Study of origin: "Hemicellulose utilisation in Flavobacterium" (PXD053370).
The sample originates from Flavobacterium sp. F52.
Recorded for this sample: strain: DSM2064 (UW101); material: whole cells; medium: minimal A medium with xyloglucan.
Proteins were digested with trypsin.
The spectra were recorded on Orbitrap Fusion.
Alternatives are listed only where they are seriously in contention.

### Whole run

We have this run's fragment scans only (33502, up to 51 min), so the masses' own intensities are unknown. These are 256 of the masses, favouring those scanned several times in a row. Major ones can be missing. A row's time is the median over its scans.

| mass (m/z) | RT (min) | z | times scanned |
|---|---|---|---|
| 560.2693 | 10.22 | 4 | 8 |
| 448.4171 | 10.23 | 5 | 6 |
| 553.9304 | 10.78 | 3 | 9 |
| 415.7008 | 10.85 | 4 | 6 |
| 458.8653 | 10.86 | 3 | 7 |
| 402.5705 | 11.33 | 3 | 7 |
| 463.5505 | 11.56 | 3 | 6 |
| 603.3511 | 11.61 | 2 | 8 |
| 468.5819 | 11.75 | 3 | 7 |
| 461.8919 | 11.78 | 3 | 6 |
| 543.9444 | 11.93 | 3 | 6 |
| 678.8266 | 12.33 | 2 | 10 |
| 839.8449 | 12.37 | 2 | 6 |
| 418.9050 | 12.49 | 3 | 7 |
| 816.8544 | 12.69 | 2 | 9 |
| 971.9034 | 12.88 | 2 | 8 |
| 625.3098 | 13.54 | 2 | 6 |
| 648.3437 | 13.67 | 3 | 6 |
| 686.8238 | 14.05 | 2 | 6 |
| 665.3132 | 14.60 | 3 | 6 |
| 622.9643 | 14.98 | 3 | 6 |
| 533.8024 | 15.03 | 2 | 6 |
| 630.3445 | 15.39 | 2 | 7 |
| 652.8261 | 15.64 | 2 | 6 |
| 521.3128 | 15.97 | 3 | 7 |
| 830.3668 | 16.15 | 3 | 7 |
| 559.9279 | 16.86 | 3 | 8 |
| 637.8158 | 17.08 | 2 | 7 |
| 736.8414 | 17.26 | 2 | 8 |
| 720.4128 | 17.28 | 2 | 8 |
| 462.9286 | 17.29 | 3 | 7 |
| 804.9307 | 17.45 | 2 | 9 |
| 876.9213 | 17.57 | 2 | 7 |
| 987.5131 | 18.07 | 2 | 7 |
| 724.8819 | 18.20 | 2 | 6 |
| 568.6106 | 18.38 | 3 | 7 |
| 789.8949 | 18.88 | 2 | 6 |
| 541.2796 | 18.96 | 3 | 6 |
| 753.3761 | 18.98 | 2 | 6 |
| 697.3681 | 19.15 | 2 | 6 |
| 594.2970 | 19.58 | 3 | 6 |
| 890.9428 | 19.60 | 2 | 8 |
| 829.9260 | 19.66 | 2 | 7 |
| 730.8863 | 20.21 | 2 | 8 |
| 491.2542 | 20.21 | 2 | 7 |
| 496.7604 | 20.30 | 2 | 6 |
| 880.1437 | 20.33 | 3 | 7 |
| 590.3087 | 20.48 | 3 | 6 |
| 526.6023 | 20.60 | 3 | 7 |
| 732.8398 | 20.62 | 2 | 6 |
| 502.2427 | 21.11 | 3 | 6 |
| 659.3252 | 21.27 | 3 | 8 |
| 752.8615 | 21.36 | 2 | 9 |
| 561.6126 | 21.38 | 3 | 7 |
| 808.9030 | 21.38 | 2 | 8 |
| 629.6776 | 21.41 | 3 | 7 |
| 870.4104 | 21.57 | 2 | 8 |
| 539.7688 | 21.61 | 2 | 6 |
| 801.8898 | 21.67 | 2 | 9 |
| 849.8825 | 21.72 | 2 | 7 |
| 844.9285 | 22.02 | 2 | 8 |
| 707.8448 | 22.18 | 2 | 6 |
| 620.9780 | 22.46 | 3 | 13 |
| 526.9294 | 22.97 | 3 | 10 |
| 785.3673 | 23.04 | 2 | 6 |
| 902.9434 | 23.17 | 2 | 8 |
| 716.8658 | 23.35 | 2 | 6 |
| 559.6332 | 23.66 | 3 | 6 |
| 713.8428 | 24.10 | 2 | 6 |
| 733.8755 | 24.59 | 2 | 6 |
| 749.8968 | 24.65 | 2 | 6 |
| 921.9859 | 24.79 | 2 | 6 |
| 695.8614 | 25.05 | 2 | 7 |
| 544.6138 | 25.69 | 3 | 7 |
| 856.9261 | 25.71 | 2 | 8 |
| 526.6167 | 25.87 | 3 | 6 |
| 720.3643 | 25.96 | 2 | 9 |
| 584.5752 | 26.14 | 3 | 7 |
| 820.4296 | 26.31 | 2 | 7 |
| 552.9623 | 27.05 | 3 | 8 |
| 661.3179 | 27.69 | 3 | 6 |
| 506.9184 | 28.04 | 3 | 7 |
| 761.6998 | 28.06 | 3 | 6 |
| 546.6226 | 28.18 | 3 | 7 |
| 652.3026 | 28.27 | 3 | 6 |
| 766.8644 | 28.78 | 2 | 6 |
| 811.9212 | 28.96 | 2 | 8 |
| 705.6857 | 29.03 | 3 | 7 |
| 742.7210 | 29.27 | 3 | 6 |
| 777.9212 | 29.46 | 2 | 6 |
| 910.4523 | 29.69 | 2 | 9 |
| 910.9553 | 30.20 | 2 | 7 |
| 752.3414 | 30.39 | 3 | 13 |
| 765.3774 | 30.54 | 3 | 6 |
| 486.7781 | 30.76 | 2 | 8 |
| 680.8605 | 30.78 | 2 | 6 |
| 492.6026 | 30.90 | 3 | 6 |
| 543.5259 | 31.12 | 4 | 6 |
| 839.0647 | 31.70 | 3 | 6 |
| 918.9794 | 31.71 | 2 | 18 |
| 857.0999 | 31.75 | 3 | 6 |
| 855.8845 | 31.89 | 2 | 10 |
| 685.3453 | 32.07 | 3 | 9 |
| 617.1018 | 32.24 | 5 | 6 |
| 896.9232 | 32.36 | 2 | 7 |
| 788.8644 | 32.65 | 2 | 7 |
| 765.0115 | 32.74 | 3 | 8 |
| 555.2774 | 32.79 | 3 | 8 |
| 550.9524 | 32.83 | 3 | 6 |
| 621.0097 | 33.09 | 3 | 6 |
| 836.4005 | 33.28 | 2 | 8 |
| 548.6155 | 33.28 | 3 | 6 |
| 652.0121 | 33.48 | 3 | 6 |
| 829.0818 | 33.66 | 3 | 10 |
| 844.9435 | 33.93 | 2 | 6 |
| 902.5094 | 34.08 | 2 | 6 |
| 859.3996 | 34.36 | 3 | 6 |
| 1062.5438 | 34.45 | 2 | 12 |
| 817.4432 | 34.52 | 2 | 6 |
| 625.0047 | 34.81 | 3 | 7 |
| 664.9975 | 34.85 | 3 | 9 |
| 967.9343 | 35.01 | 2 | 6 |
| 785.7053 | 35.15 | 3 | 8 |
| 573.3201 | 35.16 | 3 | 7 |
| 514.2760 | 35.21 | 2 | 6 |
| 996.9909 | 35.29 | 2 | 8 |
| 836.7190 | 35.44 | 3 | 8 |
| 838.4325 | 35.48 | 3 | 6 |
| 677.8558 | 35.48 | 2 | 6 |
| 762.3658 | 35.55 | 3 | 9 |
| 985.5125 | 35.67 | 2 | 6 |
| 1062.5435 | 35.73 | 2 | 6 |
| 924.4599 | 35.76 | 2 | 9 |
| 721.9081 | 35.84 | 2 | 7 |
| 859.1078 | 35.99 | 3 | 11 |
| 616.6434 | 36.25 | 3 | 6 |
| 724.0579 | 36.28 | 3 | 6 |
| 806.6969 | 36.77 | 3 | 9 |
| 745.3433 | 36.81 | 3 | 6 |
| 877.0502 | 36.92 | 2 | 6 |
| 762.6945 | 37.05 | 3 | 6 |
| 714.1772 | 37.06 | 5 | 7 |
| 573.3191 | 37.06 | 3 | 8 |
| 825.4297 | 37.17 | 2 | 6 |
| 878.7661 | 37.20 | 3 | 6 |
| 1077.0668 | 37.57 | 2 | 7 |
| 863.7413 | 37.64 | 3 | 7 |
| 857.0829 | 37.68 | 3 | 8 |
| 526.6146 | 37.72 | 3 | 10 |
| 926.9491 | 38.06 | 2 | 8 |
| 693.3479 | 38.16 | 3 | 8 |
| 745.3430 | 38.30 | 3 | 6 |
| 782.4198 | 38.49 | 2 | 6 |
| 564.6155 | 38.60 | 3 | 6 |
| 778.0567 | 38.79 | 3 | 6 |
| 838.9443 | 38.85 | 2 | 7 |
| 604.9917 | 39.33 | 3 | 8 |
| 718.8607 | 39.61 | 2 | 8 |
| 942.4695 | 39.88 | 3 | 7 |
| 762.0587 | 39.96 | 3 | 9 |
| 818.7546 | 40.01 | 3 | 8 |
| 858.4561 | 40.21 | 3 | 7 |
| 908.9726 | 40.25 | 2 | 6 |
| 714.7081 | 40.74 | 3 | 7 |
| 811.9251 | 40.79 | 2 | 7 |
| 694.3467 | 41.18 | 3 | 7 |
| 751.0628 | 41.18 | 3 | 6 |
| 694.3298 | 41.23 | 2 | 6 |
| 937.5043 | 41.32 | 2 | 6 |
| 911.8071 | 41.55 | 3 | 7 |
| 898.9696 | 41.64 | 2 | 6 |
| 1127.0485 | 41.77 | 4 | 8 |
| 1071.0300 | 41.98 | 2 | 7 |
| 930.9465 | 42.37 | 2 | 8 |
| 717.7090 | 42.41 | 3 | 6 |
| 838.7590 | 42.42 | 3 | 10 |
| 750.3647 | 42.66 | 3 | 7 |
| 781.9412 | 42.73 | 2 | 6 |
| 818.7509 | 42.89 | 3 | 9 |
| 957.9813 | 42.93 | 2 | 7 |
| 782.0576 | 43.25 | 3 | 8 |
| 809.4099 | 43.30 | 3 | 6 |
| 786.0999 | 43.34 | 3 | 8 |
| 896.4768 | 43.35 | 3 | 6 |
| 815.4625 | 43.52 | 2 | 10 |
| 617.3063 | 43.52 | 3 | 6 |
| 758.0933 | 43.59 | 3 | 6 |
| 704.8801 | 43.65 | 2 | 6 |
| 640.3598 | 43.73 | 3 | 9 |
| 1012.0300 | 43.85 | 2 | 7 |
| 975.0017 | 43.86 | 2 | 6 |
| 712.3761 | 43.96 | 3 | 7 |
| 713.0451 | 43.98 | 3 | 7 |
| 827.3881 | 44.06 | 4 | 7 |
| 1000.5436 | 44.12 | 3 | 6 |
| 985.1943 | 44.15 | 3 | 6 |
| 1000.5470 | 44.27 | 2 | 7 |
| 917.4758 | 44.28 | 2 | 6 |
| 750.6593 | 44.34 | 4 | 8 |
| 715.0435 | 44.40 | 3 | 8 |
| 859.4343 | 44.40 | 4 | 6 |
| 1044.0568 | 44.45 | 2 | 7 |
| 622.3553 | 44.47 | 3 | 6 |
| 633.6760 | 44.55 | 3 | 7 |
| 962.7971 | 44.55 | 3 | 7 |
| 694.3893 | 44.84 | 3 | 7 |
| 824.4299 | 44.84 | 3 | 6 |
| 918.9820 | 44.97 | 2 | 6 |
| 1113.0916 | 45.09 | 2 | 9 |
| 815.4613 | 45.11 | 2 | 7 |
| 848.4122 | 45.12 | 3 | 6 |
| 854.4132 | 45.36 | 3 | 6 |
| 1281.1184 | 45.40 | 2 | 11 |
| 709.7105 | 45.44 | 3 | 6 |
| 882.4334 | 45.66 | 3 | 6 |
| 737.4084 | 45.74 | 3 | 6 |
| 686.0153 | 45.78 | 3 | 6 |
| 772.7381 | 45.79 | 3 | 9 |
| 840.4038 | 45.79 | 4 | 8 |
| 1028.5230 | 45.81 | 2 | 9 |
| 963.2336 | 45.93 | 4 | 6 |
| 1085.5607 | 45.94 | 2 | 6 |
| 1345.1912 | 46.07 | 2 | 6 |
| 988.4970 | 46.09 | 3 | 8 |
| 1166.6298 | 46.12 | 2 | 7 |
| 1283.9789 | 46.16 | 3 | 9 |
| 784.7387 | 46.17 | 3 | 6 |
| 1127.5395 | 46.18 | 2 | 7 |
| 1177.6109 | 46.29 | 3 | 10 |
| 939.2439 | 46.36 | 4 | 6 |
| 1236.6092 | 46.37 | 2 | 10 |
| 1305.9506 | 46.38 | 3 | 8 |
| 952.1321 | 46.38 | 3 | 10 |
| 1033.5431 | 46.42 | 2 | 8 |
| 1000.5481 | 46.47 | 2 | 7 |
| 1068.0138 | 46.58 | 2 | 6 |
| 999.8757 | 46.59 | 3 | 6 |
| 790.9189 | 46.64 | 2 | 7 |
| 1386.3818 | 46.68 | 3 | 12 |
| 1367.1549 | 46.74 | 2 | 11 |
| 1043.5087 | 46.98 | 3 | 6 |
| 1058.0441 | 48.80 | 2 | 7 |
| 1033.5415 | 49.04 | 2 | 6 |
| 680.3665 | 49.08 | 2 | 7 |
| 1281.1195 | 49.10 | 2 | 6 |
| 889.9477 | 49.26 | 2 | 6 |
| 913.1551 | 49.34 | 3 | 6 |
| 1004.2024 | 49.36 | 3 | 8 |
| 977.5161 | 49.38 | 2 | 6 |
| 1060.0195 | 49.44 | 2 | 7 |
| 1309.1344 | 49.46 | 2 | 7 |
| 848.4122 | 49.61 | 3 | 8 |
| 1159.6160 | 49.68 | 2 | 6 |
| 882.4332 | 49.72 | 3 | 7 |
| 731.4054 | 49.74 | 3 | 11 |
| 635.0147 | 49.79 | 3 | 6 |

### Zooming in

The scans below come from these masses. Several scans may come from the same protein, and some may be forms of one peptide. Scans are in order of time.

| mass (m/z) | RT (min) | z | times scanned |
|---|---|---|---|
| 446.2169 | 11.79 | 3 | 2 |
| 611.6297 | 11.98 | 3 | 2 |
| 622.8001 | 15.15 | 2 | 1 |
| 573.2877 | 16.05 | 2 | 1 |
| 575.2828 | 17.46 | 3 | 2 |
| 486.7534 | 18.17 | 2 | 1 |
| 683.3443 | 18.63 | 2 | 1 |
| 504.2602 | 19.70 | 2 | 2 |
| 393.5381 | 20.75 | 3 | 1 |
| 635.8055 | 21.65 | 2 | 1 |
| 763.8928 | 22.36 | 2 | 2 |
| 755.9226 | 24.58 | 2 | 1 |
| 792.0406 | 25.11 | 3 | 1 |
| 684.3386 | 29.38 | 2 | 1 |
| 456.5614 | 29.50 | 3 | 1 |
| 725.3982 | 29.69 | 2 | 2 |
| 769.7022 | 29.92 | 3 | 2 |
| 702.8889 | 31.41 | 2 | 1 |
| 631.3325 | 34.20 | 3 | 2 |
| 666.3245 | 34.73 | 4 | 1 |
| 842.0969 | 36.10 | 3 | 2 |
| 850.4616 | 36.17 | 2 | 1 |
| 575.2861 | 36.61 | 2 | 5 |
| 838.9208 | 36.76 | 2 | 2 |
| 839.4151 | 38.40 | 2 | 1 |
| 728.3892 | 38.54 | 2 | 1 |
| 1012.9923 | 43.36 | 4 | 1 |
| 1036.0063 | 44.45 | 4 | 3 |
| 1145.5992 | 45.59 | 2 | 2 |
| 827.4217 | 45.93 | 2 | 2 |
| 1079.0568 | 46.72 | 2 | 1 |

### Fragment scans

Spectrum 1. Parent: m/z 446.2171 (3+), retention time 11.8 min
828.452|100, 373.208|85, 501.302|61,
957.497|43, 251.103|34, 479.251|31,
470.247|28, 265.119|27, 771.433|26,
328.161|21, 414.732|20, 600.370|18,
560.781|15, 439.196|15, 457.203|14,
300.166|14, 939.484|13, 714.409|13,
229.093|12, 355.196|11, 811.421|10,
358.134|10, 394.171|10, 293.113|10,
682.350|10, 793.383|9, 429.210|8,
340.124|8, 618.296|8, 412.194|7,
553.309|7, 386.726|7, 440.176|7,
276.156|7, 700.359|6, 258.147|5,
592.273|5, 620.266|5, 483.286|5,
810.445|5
What each peak is: y2 +EK = 276.156 | y3 +P = 373.208 | y4 +K = 501.302 | y5 +V = 600.370 | y6 +N = 714.409 | y7 +G = 771.433 | y8 +G = 828.452 | y8²⁺ = 414.732 | y9 +E = 957.497 | y9²⁺ = 479.251 | y10²⁺ +Y = 560.781 | y11²⁺ +D = 618.296 | y2-H2O = 258.147 | y3-H2O = 355.196 | y4-H2O = 483.286 | y8-H2O = 810.445 | y8-NH3 = 811.421 | y9-H2O = 939.484 | y9-H2O²⁺ = 470.247 | internal GGN = 229.093 | internal YE-CO = 265.119 | internal YE = 293.113 | internal GGNV = 328.161 | internal EGGN = 358.134
Leading candidate: TDYEGGNVKPEK
Estimated confidence: confident

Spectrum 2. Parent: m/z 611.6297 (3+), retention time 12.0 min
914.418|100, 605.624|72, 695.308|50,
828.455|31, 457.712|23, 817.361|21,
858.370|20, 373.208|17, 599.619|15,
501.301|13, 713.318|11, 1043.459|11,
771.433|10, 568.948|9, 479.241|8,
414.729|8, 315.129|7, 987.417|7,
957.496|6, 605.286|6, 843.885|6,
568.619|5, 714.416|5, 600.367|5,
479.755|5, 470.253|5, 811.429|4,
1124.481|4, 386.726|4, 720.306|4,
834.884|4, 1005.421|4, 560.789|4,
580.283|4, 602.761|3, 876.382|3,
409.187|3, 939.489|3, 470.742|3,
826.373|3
Compared with scan 1, the neutral mass is about 496.24 Da heavier. Recurring here: scan 1's y4, y5, y6, y7, y8, y8²⁺, y9 and y10²⁺.
What each peak is: y3 +PEK = 373.208 | y4 +K = 501.301 | y5 +V = 600.367 | y6 +N = 714.416 | y7 +G = 771.433 | y8 +G = 828.455 | y8²⁺ = 414.729 | y9 +E = 957.496 | y10²⁺ +Y = 560.789 | b6 = 713.318 | b7 +Y = 876.382 | b8 +E = 1005.421 | b15²⁺ = 843.885 | y8-NH3 = 811.429 | y9-H2O = 939.489 | y9-NH3²⁺ = 470.742 | b5-H2O = 580.283 | b6-H2O = 695.308 | b7-H2O = 858.370 | b8-H2O = 987.417 | b15-H2O²⁺ = 834.884 | parent-H2O³⁺ = 605.624
Leading candidate: EPNRTDYEGGNVKPEK
Estimated confidence: confident

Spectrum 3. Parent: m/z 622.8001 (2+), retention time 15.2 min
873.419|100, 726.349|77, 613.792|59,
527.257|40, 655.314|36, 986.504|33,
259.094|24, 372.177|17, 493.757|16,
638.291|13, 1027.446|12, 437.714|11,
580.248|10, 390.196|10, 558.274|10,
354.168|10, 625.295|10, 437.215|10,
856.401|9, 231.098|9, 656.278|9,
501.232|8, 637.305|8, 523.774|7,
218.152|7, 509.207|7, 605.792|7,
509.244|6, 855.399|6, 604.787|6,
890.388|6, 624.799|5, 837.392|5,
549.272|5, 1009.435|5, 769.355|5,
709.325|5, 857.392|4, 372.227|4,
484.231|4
What each peak is: y2 +AK = 218.152 | y4 +GD = 390.196 | y5 +H = 527.257 | y6 +Q = 655.314 | y7 +A = 726.349 | y8 +F = 873.419 | y8²⁺ = 437.215 | y9 +I = 986.504 | y9²⁺ = 493.757 | y10²⁺ +E = 558.274 | b2 +EE = 259.094 | b3 +I = 372.177 | b7 = 855.399 | b9 +GD = 1027.446 | y5-H2O = 509.244 | y6-H2O = 637.305 | y6-NH3 = 638.291 | y7-NH3 = 709.325 | y8-NH3 = 856.401 | y10-H2O²⁺ = 549.272 | b3-H2O = 354.168 | b4-H2O = 501.232 | b7-H2O = 837.392 | b9-H2O = 1009.435 | a2 = 231.098 | parent-H2O²⁺ = 613.792 | internal FAQH = 484.231
Leading candidate: EEIFAQHGDAK
Estimated confidence: confident

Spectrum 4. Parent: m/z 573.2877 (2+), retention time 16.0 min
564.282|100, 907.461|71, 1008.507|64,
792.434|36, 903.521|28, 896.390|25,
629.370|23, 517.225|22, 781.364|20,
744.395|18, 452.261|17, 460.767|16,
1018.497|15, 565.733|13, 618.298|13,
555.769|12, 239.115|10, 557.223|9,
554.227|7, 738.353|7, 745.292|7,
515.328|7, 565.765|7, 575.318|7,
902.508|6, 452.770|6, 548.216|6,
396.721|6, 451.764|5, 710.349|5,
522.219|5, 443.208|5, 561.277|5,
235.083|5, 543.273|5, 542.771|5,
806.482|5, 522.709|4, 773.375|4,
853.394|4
What each peak is: y4 = 515.328 | y5 +N = 629.370 | y6 +D = 744.395 | y7 +Y = 907.461 | y8 +T = 1008.507 | b2 +HT = 239.115 | b6 = 745.292 | parent-H2O²⁺ = 564.282
Leading candidate: HTYDNNLIR
Estimated confidence: confident

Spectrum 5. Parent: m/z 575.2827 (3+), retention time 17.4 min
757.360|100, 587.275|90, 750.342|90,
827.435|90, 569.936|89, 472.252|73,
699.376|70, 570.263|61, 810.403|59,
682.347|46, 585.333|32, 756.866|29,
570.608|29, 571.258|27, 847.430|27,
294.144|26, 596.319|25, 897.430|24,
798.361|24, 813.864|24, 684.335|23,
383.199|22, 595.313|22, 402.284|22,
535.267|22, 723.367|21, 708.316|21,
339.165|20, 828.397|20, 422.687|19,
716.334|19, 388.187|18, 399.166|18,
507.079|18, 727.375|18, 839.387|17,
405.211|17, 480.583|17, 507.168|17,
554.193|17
What each peak is: y4 = 472.252 | y5 +I = 585.333 | y6 +N = 699.376 | y7 +Q = 827.435 | y13²⁺ = 798.361 | b5 = 587.275 | b5²⁺ = 294.144 | b6 +Y = 750.342 | b9²⁺ +FQN = 570.263 | y6-NH3 = 682.347 | y7-NH3 = 810.403 | y7-H2O²⁺ = 405.211
Leading candidate: KESQNYFQNISHTK
Estimated confidence: confident

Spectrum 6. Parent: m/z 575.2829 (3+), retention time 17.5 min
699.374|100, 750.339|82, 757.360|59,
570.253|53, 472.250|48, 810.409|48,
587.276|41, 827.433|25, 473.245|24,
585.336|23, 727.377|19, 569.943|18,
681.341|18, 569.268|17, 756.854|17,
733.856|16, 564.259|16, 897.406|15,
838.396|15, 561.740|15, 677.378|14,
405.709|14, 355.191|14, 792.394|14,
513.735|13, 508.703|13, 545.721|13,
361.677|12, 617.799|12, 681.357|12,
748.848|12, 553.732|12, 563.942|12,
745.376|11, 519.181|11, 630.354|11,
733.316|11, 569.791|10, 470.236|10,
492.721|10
Same precursor as scan 5 and at about the same time. Shared peaks include scan 5's b5, b6, b9²⁺, y4, y5, y6 and y7.
What each peak is: y4 = 472.250 | y5 +I = 585.336 | y6 +N = 699.374 | y7 +Q = 827.433 | y12²⁺ = 733.856 | b5 = 587.276 | b6 +Y = 750.339 | b7 +F = 897.406 | b9²⁺ +QN = 570.253 | y7-NH3 = 810.409 | y7-NH3²⁺ = 405.709 | b5-H2O = 569.268 | b6-NH3 = 733.316 | b9-NH3²⁺ = 561.740 | b10-H2O²⁺ = 617.799
Leading candidate: KESQNYFQNISHTK
Estimated confidence: confident

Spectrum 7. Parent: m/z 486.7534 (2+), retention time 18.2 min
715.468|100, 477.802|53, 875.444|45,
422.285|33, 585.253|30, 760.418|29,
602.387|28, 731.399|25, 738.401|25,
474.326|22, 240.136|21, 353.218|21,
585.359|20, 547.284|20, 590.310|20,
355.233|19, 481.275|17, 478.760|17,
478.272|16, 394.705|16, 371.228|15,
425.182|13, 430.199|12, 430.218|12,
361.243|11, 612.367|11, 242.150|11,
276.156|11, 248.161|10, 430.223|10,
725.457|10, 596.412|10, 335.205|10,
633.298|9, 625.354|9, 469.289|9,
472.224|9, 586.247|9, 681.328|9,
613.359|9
What each peak is: y5 = 590.310 | y7 +GL = 760.418 | y8 +D = 875.444 | b6 = 585.253 | y3-NH3 = 371.228
Leading candidate: PDGLSDIQK
Estimated confidence: confident

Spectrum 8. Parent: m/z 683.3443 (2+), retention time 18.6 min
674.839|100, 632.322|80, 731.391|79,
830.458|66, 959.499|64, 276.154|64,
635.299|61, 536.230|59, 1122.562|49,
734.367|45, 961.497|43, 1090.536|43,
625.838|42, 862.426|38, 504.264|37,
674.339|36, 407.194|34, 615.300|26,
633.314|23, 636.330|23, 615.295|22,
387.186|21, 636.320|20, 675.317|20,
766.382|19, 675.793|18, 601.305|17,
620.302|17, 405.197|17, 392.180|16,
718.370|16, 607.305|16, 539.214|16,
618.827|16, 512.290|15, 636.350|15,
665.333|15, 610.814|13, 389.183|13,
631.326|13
What each peak is: y2 +KE = 276.154 | y3 +E = 405.197 | y4 +V = 504.264 | y5 +Q = 632.322 | y6 +V = 731.391 | y7 +V = 830.458 | y8 +E = 959.499 | y9 +Y = 1122.562 | y10²⁺ +K = 625.838 | b3 +DKY = 407.194 | b4 +E = 536.230 | b5 +V = 635.299 | b6 +V = 734.367 | b7 +Q = 862.426 | b8 +V = 961.497 | b9 +E = 1090.536 | y3-H2O = 387.186 | y5-NH3 = 615.300 | b3-H2O = 389.183 | b10-NH3²⁺ = 601.305 | a5 = 607.305 | parent-H2O²⁺ = 674.339 | internal YEV = 392.180
Leading candidate: DKYEVVQVEKE
Estimated confidence: confident

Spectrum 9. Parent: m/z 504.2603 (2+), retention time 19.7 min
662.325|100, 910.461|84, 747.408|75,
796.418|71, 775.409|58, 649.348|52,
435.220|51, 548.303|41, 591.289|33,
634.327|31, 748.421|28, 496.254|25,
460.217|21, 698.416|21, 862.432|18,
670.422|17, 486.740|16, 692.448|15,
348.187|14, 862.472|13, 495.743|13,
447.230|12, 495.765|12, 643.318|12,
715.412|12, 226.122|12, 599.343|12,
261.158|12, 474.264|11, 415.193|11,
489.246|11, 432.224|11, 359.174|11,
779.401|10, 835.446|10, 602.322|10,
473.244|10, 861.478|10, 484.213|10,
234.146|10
What each peak is: y2 +NK = 261.158 | y3 +S = 348.187 | y4 +S = 435.220 | y5 +L = 548.303 | y6 +T = 649.348 | y7 +F = 796.418 | y8 +N = 910.461 | b3 +PNF = 359.174 | b4 +T = 460.217 | a4 = 432.224 | parent-NH3²⁺ = 495.743
Leading candidate: PNFTLSSNK
Estimated confidence: confident

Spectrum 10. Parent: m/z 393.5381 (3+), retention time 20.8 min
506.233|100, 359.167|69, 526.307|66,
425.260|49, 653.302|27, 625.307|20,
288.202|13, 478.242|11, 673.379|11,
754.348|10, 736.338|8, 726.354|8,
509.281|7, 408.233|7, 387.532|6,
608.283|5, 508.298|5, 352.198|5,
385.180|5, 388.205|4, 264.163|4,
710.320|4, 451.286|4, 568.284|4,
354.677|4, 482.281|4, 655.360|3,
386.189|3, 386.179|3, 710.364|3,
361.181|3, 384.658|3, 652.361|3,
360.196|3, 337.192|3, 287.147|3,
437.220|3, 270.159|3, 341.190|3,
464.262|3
What each peak is: y2 +IR = 288.202 | y3 +H = 425.260 | y4 +T = 526.307 | y5 +F = 673.379 | y5²⁺ = 337.192 | b3 +RSD = 359.167 | b4 +F = 506.233 | b5 +F = 653.302 | b6 +T = 754.348 | y3-NH3 = 408.233 | y4-H2O = 508.298 | y4-NH3 = 509.281 | y5-H2O = 655.360 | b6-H2O = 736.338 | a4 = 478.242 | a5 = 625.307 | a6 = 726.354 | parent-H2O³⁺ = 387.532 | internal THI = 352.198 | internal FTH = 386.179
Leading candidate: RSDFFTHIR
Estimated confidence: confident

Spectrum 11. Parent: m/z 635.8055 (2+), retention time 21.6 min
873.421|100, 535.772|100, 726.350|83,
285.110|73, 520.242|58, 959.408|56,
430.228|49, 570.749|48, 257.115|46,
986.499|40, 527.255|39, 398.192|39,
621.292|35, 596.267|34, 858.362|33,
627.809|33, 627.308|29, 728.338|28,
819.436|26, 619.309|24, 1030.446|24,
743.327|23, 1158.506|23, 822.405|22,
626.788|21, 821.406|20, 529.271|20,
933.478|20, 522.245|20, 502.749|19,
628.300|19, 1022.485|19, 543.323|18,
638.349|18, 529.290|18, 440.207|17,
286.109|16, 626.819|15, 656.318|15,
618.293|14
What each peak is: y5 = 527.255 | y7 +AQ = 726.350 | y8 +F = 873.421 | y9 +I = 986.499 | b2 +[Delta:H(2)C(2)]-EE = 285.110 | b3 +I = 398.192 | a2 = 257.115
Leading candidate: [Delta:H(2)C(2)]-EEIFAQHGDAK
Estimated confidence: possible

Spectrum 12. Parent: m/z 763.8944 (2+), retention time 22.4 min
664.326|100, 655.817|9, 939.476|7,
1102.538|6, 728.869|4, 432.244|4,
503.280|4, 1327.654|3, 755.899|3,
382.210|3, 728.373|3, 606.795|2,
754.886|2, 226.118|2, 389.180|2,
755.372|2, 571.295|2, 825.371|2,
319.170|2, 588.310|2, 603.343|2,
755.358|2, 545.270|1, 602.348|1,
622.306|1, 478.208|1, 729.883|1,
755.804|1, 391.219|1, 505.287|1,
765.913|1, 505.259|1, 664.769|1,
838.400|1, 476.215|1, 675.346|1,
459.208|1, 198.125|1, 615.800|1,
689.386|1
What each peak is: y4 = 432.244 | y5 +A = 503.280 | y6 +V = 602.348 | y7 +S = 689.386 | y9 +SY = 939.476 | y10 +Y = 1102.538 | y11²⁺ +Q = 615.800 | y12 +P = 1327.654 | y12²⁺ = 664.326 | y13²⁺ +K = 728.373 | b5 = 588.310 | b6 +S = 675.346 | b7 +Y = 838.400 | y11-H2O²⁺ = 606.795 | y12-NH3²⁺ = 655.817 | parent-H2O²⁺ = 754.886 | parent-NH3²⁺ = 755.372 | internal PQ-CO = 198.125 | internal PQ = 226.118 | internal PQY = 389.180 | internal PQYS = 476.215 | y13²⁺+i = 728.869
Leading candidate: AKPQYSYSVALDGK
Estimated confidence: confident

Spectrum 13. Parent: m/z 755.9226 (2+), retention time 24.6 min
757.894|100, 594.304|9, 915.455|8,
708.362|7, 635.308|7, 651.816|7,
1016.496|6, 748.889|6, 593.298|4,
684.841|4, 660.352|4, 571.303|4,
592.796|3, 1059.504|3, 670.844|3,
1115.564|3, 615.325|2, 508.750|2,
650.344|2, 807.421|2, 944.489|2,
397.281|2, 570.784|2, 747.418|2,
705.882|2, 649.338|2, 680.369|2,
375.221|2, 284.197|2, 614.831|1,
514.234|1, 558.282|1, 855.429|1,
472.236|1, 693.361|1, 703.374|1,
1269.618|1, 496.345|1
What each peak is: -
Leading candidate: unknown

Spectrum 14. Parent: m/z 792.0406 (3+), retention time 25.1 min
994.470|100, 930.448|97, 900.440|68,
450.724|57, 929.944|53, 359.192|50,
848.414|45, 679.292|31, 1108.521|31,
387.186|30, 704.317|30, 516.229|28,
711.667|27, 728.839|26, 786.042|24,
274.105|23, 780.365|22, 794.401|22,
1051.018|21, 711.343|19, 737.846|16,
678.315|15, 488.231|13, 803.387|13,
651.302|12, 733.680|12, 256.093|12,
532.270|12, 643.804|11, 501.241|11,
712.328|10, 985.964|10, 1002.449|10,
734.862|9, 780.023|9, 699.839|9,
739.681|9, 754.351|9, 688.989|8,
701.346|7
What each peak is: y5 = 532.270 | y7 +GD = 704.317 | y8 +V = 803.387 | y9 +P = 900.440 | y9²⁺ = 450.724 | y10²⁺ +T = 501.241 | y15²⁺ = 734.862 | y17²⁺ +IN = 848.414 | y18²⁺ +Y = 929.944 | y19²⁺ +E = 994.470 | y20²⁺ +I = 1051.018 | y21²⁺ +D = 1108.521 | b3 +ASD = 274.105 | b4 +I = 387.186 | b5 +E = 516.229 | b6 +Y = 679.292 | b12²⁺ = 643.804 | b14²⁺ +ST = 737.846 | y19-NH3²⁺ = 985.964 | b3-H2O = 256.093 | b13-H2O²⁺ = 678.315 | b14-H2O²⁺ = 728.839 | a4 = 359.192 | a5 = 488.231 | parent-H2O³⁺ = 786.042 | y18²⁺+i = 930.448
Leading candidate: ASDIEYINAHATSTPVGDANEAK
Estimated confidence: confident

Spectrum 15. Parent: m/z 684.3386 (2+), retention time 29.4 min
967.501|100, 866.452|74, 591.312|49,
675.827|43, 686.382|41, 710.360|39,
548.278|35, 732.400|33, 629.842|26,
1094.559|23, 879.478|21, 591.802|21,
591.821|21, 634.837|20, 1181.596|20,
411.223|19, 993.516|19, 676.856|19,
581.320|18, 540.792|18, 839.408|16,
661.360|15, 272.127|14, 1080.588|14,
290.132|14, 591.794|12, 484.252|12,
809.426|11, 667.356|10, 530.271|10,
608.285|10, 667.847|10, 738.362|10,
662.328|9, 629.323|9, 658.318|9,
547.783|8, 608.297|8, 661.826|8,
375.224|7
What each peak is: y3 +YTK = 411.223 | y4 +H = 548.278 | y5 +L = 661.360 | y6 +A = 732.400 | y7 +F = 879.478 | y8 +N = 993.516 | y9 +T = 1094.559 | y9²⁺ = 547.783 | y10 +S = 1181.596 | y10²⁺ = 591.312 | y4-H2O = 530.271 | parent-NH3²⁺ = 675.827
Leading candidate: WSTNFALHYTK
Estimated confidence: confident

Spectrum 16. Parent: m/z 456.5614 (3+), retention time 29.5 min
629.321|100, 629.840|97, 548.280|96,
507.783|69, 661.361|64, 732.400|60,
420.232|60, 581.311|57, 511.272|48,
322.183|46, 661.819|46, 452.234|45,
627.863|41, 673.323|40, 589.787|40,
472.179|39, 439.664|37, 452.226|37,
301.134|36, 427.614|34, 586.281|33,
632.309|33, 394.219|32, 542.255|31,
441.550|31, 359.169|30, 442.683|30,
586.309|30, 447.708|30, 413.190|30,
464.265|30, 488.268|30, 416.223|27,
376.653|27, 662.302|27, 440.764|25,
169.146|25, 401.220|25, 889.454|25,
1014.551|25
The same neutral mass as scan 15, at another charge and at about the same time. Shared peaks include that scan's y4, y5 and y6.
What each peak is: y4 = 548.280 | y5 +L = 661.361 | y6 +A = 732.400 | y5-H2O²⁺ = 322.183 | b4-NH3 = 472.179
Leading candidate: WSTNFALHYTK
Estimated confidence: probable

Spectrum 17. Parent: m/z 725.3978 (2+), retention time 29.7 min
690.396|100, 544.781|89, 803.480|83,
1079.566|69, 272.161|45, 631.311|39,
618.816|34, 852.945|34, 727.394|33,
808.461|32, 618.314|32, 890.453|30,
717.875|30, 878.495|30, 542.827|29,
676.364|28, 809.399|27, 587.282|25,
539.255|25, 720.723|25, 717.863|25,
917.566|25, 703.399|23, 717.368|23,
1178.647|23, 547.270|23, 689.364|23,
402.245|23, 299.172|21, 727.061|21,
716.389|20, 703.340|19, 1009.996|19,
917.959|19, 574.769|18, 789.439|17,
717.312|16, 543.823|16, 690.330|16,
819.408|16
What each peak is: y8 = 878.495 | y10 +NS = 1079.566 | y11 +V = 1178.647 | b3 +TAV = 272.161 | y7-H2O = 789.439 | parent-H2O²⁺ = 716.389
Leading candidate: TAVVNSAEGLYVVK
Estimated confidence: possible

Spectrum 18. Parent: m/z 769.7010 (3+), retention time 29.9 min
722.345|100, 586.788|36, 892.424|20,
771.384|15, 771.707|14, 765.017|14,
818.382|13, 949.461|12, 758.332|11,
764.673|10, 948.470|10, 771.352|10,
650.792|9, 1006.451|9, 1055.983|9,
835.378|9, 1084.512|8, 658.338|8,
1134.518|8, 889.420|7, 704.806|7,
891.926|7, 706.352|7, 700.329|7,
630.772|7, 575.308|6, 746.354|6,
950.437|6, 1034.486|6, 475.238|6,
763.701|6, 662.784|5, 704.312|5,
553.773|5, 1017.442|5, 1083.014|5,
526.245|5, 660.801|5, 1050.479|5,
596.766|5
What each peak is: -
Leading candidate: unidentified

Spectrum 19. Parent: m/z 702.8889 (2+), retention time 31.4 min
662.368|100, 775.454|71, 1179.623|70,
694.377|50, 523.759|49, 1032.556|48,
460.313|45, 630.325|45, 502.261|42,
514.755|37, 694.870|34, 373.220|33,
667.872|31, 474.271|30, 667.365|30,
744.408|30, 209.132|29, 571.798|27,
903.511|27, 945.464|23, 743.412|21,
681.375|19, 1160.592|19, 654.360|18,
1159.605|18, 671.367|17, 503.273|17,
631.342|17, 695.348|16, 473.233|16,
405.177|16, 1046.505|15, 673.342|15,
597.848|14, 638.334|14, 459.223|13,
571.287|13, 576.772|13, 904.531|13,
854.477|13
What each peak is: y4 = 460.313 | y6 +SD = 662.368 | y7 +L = 775.454 | y8 +Q = 903.511 | y9 +E = 1032.556 | y10 +F = 1179.623 | y11²⁺ +K = 654.360 | b3 +[Delta:H(2)C(2)]-AKF = 373.220 | b4 +E = 502.261 | b5 +Q = 630.325 | b6 +L = 743.412 | b8 +SD = 945.464 | b8²⁺ = 473.233 | b9 +T = 1046.505 | b9²⁺ = 523.759 | b10 +L = 1159.605 | b2-NH3 = 209.132 | b9-H2O²⁺ = 514.755 | b10-H2O²⁺ = 571.287 | b10-NH3²⁺ = 571.798 | a4 = 474.271 | parent-NH3²⁺ = 694.377 | internal FEQ = 405.177
Leading candidate: [Delta:H(2)C(2)]-AKFEQLSDTLVK
Estimated confidence: probable

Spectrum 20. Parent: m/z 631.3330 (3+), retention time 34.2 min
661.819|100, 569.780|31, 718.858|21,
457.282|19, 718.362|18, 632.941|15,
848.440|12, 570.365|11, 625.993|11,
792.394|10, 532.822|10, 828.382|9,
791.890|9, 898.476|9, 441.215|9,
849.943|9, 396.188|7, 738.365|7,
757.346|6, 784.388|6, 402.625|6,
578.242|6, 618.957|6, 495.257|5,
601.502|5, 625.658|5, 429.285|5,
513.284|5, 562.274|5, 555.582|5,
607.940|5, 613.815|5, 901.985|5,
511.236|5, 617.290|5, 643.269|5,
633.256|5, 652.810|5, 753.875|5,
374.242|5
What each peak is: -
Leading candidate: not identified

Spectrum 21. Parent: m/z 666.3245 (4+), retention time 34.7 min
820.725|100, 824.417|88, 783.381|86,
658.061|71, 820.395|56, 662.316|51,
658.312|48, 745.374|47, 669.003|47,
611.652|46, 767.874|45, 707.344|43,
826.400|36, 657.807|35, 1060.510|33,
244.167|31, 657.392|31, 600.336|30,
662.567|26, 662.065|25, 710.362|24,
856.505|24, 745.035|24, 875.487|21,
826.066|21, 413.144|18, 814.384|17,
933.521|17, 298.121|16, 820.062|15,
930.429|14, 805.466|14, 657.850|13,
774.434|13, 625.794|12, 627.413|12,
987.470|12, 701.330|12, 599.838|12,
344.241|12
What each peak is: y2 +PK = 244.167 | y13²⁺ = 710.362 | y14²⁺ +D = 767.874 | y15²⁺ +I = 824.417 | y17³⁺ +GK = 611.652 | y19³⁺ +GD = 669.003 | y20²⁺ +N[Deamidated] = 1060.510 | y20³⁺ = 707.344 | y21³⁺ +L = 745.035 | y22³⁺ +D = 783.381 | y23³⁺ +Q = 826.066 | b2-NH3 = 298.121 | b3-NH3 = 413.144 | parent-NH3⁴⁺ = 662.065 | parent-NH3⁴⁺+i = 662.316 | parent-NH3⁴⁺+2i = 662.567 | y21³⁺+i = 745.374 | y23³⁺+i = 826.400
Leading candidate: WQDLN[Deamidated]GDGKIDGNDRDFLGTSLPK
Estimated confidence: likely

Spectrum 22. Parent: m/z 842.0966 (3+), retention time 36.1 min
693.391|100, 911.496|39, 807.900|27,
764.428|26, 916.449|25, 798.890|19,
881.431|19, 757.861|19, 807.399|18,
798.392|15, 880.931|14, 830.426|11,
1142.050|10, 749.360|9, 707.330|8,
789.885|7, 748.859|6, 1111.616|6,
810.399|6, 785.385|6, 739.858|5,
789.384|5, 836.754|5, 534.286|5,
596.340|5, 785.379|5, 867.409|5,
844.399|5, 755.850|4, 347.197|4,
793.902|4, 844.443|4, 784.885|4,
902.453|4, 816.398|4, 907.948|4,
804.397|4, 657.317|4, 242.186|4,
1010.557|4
What each peak is: y6 = 596.340 | y7 +P = 693.391 | y7²⁺ = 347.197 | y8 +A = 764.428 | y9 +F = 911.496 | y10 +V = 1010.557 | y11 +T = 1111.616 | y15²⁺ = 793.902 | y20²⁺ = 1142.050 | y21³⁺ +K = 804.397 | b2 +IK = 242.186 | b4 +YE = 534.286 | b6 +EF = 810.399 | b11²⁺ = 707.330 | b12²⁺ +T = 757.861 | b13²⁺ +V = 807.399 | b14²⁺ +F = 880.931 | b15²⁺ +A = 916.449 | y15-H2O²⁺ = 784.885 | y15-NH3²⁺ = 785.385 | b12-H2O²⁺ = 748.859 | b13-H2O²⁺ = 798.392 | b13-NH3²⁺ = 798.890 | b12-H2O²⁺+i = 749.360 | b13²⁺+i = 807.900 | b14²⁺+i = 881.431
Leading candidate: IKYEEFKNEMTTVFAPPAPSPK
Estimated confidence: probable

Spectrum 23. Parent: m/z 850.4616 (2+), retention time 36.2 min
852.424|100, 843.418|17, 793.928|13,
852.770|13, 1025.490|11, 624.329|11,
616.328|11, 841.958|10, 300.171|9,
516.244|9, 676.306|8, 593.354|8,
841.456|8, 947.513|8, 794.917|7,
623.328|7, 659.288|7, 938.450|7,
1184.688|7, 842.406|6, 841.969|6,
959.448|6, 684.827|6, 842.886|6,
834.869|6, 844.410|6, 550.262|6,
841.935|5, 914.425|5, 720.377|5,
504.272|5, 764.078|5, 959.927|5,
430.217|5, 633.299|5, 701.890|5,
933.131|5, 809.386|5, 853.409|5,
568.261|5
What each peak is: y11 = 1184.688 | y14²⁺ +WES = 793.928 | b2 +IW = 300.171 | b4 +ES = 516.244 | parent-H2O²⁺ = 841.456 | parent-NH3²⁺ = 841.958
Leading candidate: IWESPELSAEIGLKK
Estimated confidence: unlikely
Alternative assignments: IWESPELSAELGLKK [unlikely]

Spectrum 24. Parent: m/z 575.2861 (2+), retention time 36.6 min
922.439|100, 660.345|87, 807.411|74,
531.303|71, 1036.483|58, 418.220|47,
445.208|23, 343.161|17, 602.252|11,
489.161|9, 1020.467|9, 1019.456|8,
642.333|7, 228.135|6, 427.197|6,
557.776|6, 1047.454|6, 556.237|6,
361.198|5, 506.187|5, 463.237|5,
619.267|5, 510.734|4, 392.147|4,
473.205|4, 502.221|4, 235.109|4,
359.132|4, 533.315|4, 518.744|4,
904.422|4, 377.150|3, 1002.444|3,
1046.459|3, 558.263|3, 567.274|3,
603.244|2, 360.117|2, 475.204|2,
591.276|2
What each peak is: y2 +WR = 361.198 | y3 +G = 418.220 | y4 +L = 531.303 | y5 +E = 660.345 | y6 +F = 807.411 | y7 +D = 922.439 | y8 +N = 1036.483 | y8²⁺ = 518.744 | b2 +LN = 228.135 | b3 +D = 343.161 | b5 +FE = 619.267 | y5-H2O = 642.333 | y7-H2O = 904.422 | y8-NH3 = 1019.456 | b4-NH3 = 473.205 | b5-NH3 = 602.252 | a5 = 591.276 | internal DFE = 392.147 | internal NDFE = 506.187 | y8-NH3+i = 1020.467
Leading candidate: LNDFELGWR
Estimated confidence: confident

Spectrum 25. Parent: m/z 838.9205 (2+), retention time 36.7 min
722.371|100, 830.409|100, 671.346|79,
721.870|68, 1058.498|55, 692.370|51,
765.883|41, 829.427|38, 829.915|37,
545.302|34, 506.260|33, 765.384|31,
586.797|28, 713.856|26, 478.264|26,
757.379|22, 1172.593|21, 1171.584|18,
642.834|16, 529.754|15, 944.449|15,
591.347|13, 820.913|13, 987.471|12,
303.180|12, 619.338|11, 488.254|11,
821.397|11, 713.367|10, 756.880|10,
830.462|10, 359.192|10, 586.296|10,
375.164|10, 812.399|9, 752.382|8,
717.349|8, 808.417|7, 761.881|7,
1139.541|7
What each peak is: y3 +AGR = 303.180 | y5 +EI = 545.302 | y6 +F = 692.370 | y7 +H = 829.427 | y8 +D = 944.449 | y9 +N = 1058.498 | y9²⁺ = 529.754 | y10 +L = 1171.584 | y10²⁺ = 586.296 | y11²⁺ +L = 642.834 | y12²⁺ +G = 671.346 | y13²⁺ +T = 721.870 | y14²⁺ +S = 765.384 | b5 = 506.260 | b6 +L = 619.338 | y7-NH3 = 812.399 | y13-NH3²⁺ = 713.367 | y14-NH3²⁺ = 756.880 | b4-H2O = 375.164 | b5-H2O = 488.254 | a5 = 478.264 | a6 = 591.347 | parent-H2O²⁺ = 829.915 | parent-NH3²⁺ = 830.409 | internal STGL = 359.192 | y13²⁺+i = 722.371 | y14²⁺+i = 765.883 | y10+i = 1172.593
Leading candidate: FSTGLLNDHFEIAGR
Estimated confidence: possible
Alternative assignments: FSTGLLNDHFELAGR [possible]

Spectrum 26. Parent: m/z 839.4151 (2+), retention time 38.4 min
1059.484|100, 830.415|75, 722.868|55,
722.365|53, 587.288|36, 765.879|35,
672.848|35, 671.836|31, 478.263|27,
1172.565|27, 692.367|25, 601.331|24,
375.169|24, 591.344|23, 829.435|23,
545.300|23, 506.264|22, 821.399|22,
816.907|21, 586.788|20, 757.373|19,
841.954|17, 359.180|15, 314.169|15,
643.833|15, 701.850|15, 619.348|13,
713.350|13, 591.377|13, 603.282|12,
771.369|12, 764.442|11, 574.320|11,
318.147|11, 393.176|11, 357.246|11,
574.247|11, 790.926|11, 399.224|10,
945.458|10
What each peak is: y5 = 545.300 | y6 +F = 692.367 | y7 +H = 829.435 | y9 +N[Deamidated]D = 1059.484 | y10 +L = 1172.565 | y10²⁺ = 586.788 | y12²⁺ +GL = 671.836 | y13²⁺ +T = 722.365 | y14²⁺ +S = 765.879 | b4 = 393.176 | b5 +L = 506.264 | b6 +L = 619.348 | y13-H2O²⁺ = 713.350 | y14-NH3²⁺ = 757.373 | b3-H2O = 318.147 | b4-H2O = 375.169 | b6-H2O = 601.331 | a5 = 478.263 | parent-H2O²⁺ = 830.415 | internal EIA = 314.169 | internal GLLN[Deamidated] = 399.224 | y13²⁺+i = 722.868
Leading candidate: FSTGLLN[Deamidated]DHFEIAGR
Estimated confidence: unlikely
Alternative assignments: FSTGLLN[Deamidated]DHFELAGR [unlikely]

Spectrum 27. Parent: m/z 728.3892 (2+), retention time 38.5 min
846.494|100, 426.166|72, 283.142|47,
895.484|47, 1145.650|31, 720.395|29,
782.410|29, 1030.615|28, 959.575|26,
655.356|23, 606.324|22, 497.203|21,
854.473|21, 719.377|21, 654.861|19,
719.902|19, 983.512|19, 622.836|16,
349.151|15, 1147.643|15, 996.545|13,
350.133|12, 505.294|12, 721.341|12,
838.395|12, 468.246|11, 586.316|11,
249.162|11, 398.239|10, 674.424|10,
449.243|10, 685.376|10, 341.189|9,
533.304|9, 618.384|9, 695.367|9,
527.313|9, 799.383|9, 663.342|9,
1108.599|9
What each peak is: y4 = 468.246 | y6 +NL = 695.367 | y7 +S = 782.410 | y8 +L = 895.484 | y10 +NV = 1108.599 | y12-NH3²⁺ = 663.342 | a2 = 249.162 | parent-H2O²⁺ = 719.377
Leading candidate: LYANVLSNLAYSK
Estimated confidence: probable

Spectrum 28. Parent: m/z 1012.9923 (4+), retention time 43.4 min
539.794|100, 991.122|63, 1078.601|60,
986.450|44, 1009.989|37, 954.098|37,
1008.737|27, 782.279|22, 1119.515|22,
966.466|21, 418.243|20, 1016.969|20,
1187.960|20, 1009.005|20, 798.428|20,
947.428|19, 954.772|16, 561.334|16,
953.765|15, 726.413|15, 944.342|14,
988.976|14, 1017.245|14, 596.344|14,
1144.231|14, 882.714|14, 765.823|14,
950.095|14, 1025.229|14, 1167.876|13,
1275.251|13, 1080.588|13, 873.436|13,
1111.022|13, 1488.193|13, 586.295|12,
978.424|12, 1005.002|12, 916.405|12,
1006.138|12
What each peak is: y4 = 418.243 | y10 = 1078.601 | y10²⁺ = 539.794 | y11²⁺ +L = 596.344 | b27³⁺ = 991.122 | parent-NH3⁴⁺ = 1008.737
Leading candidate: TSSGSGSGFFDQHFSQPFSVKDNWNILPSLSYIGVSR
Estimated confidence: possible

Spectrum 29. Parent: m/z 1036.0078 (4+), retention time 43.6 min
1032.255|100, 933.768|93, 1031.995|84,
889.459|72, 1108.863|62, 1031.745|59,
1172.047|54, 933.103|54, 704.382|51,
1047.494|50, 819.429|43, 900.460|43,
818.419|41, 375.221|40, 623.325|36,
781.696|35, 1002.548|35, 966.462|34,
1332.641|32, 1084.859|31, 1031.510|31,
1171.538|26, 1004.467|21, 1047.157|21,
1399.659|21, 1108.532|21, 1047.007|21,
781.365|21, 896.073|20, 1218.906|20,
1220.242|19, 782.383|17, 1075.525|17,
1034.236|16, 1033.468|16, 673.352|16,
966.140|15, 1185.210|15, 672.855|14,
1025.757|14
What each peak is: -
Leading candidate: unassigned

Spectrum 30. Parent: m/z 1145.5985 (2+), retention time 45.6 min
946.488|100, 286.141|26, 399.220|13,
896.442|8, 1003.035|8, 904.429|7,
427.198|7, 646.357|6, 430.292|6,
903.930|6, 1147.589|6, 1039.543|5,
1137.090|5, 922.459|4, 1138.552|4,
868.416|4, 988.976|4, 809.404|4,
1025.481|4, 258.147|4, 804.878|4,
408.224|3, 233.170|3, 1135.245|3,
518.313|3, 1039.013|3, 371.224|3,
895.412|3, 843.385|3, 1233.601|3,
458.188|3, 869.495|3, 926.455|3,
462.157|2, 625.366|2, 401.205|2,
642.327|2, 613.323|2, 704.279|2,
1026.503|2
What each peak is: y6 = 646.357 | y7 +Y = 809.404 | y8 +S = 896.442 | y9 +E = 1025.481 | y10 +L = 1138.552 | y19²⁺ = 946.488 | y20²⁺ +I = 1003.035 | b3 +DGL = 286.141 | b4 +I = 399.220 | b11 = 926.455 | b12 +L = 1039.543 | a3 = 258.147 | a4 = 371.224 | parent-NH3²⁺ = 1137.090 | internal ESAI = 401.205
Leading candidate: DGLIPSGGGATLILESYESAIAR
Estimated confidence: probable

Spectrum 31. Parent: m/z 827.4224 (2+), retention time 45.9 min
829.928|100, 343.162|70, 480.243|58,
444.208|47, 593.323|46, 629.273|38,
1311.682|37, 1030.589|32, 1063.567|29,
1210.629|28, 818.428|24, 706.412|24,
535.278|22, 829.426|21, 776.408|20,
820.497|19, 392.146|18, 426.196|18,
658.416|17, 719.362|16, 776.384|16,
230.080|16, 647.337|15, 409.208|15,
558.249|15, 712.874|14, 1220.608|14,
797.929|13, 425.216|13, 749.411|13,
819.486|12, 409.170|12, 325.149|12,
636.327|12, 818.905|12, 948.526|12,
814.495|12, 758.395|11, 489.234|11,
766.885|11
What each peak is: y3 +FDK = 409.208 | y4 +A = 480.243 | y5 +L = 593.323 | y6 +L = 706.412 | y7 +L = 819.486 | y8 +E = 948.526 | y9 +D = 1063.567 | y10 +F = 1210.629 | y11 +T = 1311.682 | y12²⁺ +L = 712.874 | b2 +ND = 230.080 | b3 +L = 343.162 | b4 +T = 444.208 | y11-H2O²⁺ = 647.337 | b3-H2O = 325.149 | b4-H2O = 426.196 | parent-H2O²⁺ = 818.428 | parent-NH3²⁺ = 818.905 | internal FDE = 392.146
Leading candidate: NDLTFDELLLAFDK
Estimated confidence: confident

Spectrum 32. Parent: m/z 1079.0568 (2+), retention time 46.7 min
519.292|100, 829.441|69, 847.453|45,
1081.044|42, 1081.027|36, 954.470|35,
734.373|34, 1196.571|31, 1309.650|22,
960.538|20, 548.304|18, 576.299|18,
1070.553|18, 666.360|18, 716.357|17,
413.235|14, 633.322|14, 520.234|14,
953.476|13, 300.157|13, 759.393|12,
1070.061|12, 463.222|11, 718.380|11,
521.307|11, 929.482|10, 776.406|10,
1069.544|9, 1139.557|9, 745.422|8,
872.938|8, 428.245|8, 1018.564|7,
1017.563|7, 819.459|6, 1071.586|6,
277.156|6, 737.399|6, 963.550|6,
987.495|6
What each peak is: -
Leading candidate: not identified
Several fragments fit a peptide of similar m/z: ALDLYGTIIGWSEAFPQFK, 2+, precursor 1078.55. Ions: b3 = 300.157 | y4 = 519.292 | b5 = 576.299 | b6 = 633.322 | y5 = 666.360 | b7 = 734.373 | y6 = 737.399 | b8 = 847.453 | y8 = 953.476 | b9 = 960.538 | b10 = 1017.563 | y9 = 1139.557 | y10 = 1196.571 | y11 = 1309.650

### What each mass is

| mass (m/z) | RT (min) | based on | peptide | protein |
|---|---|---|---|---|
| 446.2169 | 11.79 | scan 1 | TDYEGGNVKPEK | TonB-dependent receptor (A0A444VU52) |
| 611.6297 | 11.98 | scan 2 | EPNRTDYEGGNVKPEK | TonB-dependent receptor (A0A444VU52) |
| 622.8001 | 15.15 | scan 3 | EEIFAQHGDAK | - |
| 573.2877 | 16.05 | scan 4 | HTYDNNLIR | fadI |
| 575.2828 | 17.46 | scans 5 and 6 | KESQNYFQNISHTK | - |
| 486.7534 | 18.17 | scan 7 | PDGLSDIQK | - |
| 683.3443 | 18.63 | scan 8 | DKYEVVQVEKE | - |
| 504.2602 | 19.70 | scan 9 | PNFTLSSNK | TonB-dependent receptor (A0A444VU52) |
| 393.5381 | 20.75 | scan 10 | RSDFFTHIR | corA |
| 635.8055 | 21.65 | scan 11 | [Delta:H(2)C(2)]-EEIFAQHGDAK (only a guess) | - |
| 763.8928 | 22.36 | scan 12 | AKPQYSYSVALDGK | - |
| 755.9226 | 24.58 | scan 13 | unassigned | - |
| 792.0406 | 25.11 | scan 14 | ASDIEYINAHATSTPVGDANEAK | 3-oxoacyl-[acyl-carrier-protein] synthase 1 (A0ABY0LBR5) |
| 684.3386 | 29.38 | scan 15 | WSTNFALHYTK | TonB-dependent receptor (A0A444VU52) |
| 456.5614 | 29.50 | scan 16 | WSTNFALHYTK | TonB-dependent receptor (A0A444VU52) |
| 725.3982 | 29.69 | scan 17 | TAVVNSAEGLYVVK (uncertain) | - |
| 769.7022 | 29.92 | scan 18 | unassigned | - |
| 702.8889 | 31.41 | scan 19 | [Delta:H(2)C(2)]-AKFEQLSDTLVK | - |
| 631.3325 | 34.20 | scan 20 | unassigned | - |
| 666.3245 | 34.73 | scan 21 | WQDLN[Deamidated]GDGKIDGNDRDFLGTSLPK (uncertain) | - |
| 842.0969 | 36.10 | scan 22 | IKYEEFKNEMTTVFAPPAPSPK | - |
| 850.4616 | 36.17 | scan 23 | IWESPELSAEIGLKK (only a guess) | fadI, if the peptide is right |
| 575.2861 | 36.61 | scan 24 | LNDFELGWR | TonB-dependent receptor (A0A444VU52) |
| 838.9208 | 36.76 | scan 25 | FSTGLLNDHFEIAGR (I or L uncertain) | TonB-dependent receptor (A0A444VU52) |
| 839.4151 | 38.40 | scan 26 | FSTGLLN[Deamidated]DHFEIAGR (only a guess) | TonB-dependent receptor (A0A444VU52), if the peptide is right |
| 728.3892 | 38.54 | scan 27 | LYANVLSNLAYSK | - |
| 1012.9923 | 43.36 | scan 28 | TSSGSGSGFFDQHFSQPFSVKDNWNILPSLSYIGVSR (uncertain) | - |
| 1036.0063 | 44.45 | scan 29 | unassigned | - |
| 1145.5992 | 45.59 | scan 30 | DGLIPSGGGATLILESYESAIAR | 3-oxoacyl-[acyl-carrier-protein] synthase 1 (A0ABY0LBR5) |
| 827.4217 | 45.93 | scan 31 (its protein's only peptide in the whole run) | NDLTFDELLLAFDK | Oxygen regulatory protein NreC (A0AAC9GHV1) (rests on one peptide) |
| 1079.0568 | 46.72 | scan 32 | unassigned | - |

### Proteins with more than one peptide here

- Scans 1, 2, 9, 15, 16, 24 and 25: 6 peptides of TonB-dependent receptor (NU08_3757, A0A444VU52, Flavobacterium anhuiense). These scans cover residues 205-219, 321-331, 499-523 and 585-593 of its 719 residues. Scan 26 may belong here too.
- Scans 14 and 30: 2 peptides of 3-oxoacyl-[acyl-carrier-protein] synthase 1 (SAMN02927916_0809, A0ABY0LBR5, Flavobacterium anhuiense). These scans cover residues 226-248 and 291-313 of its 411 residues.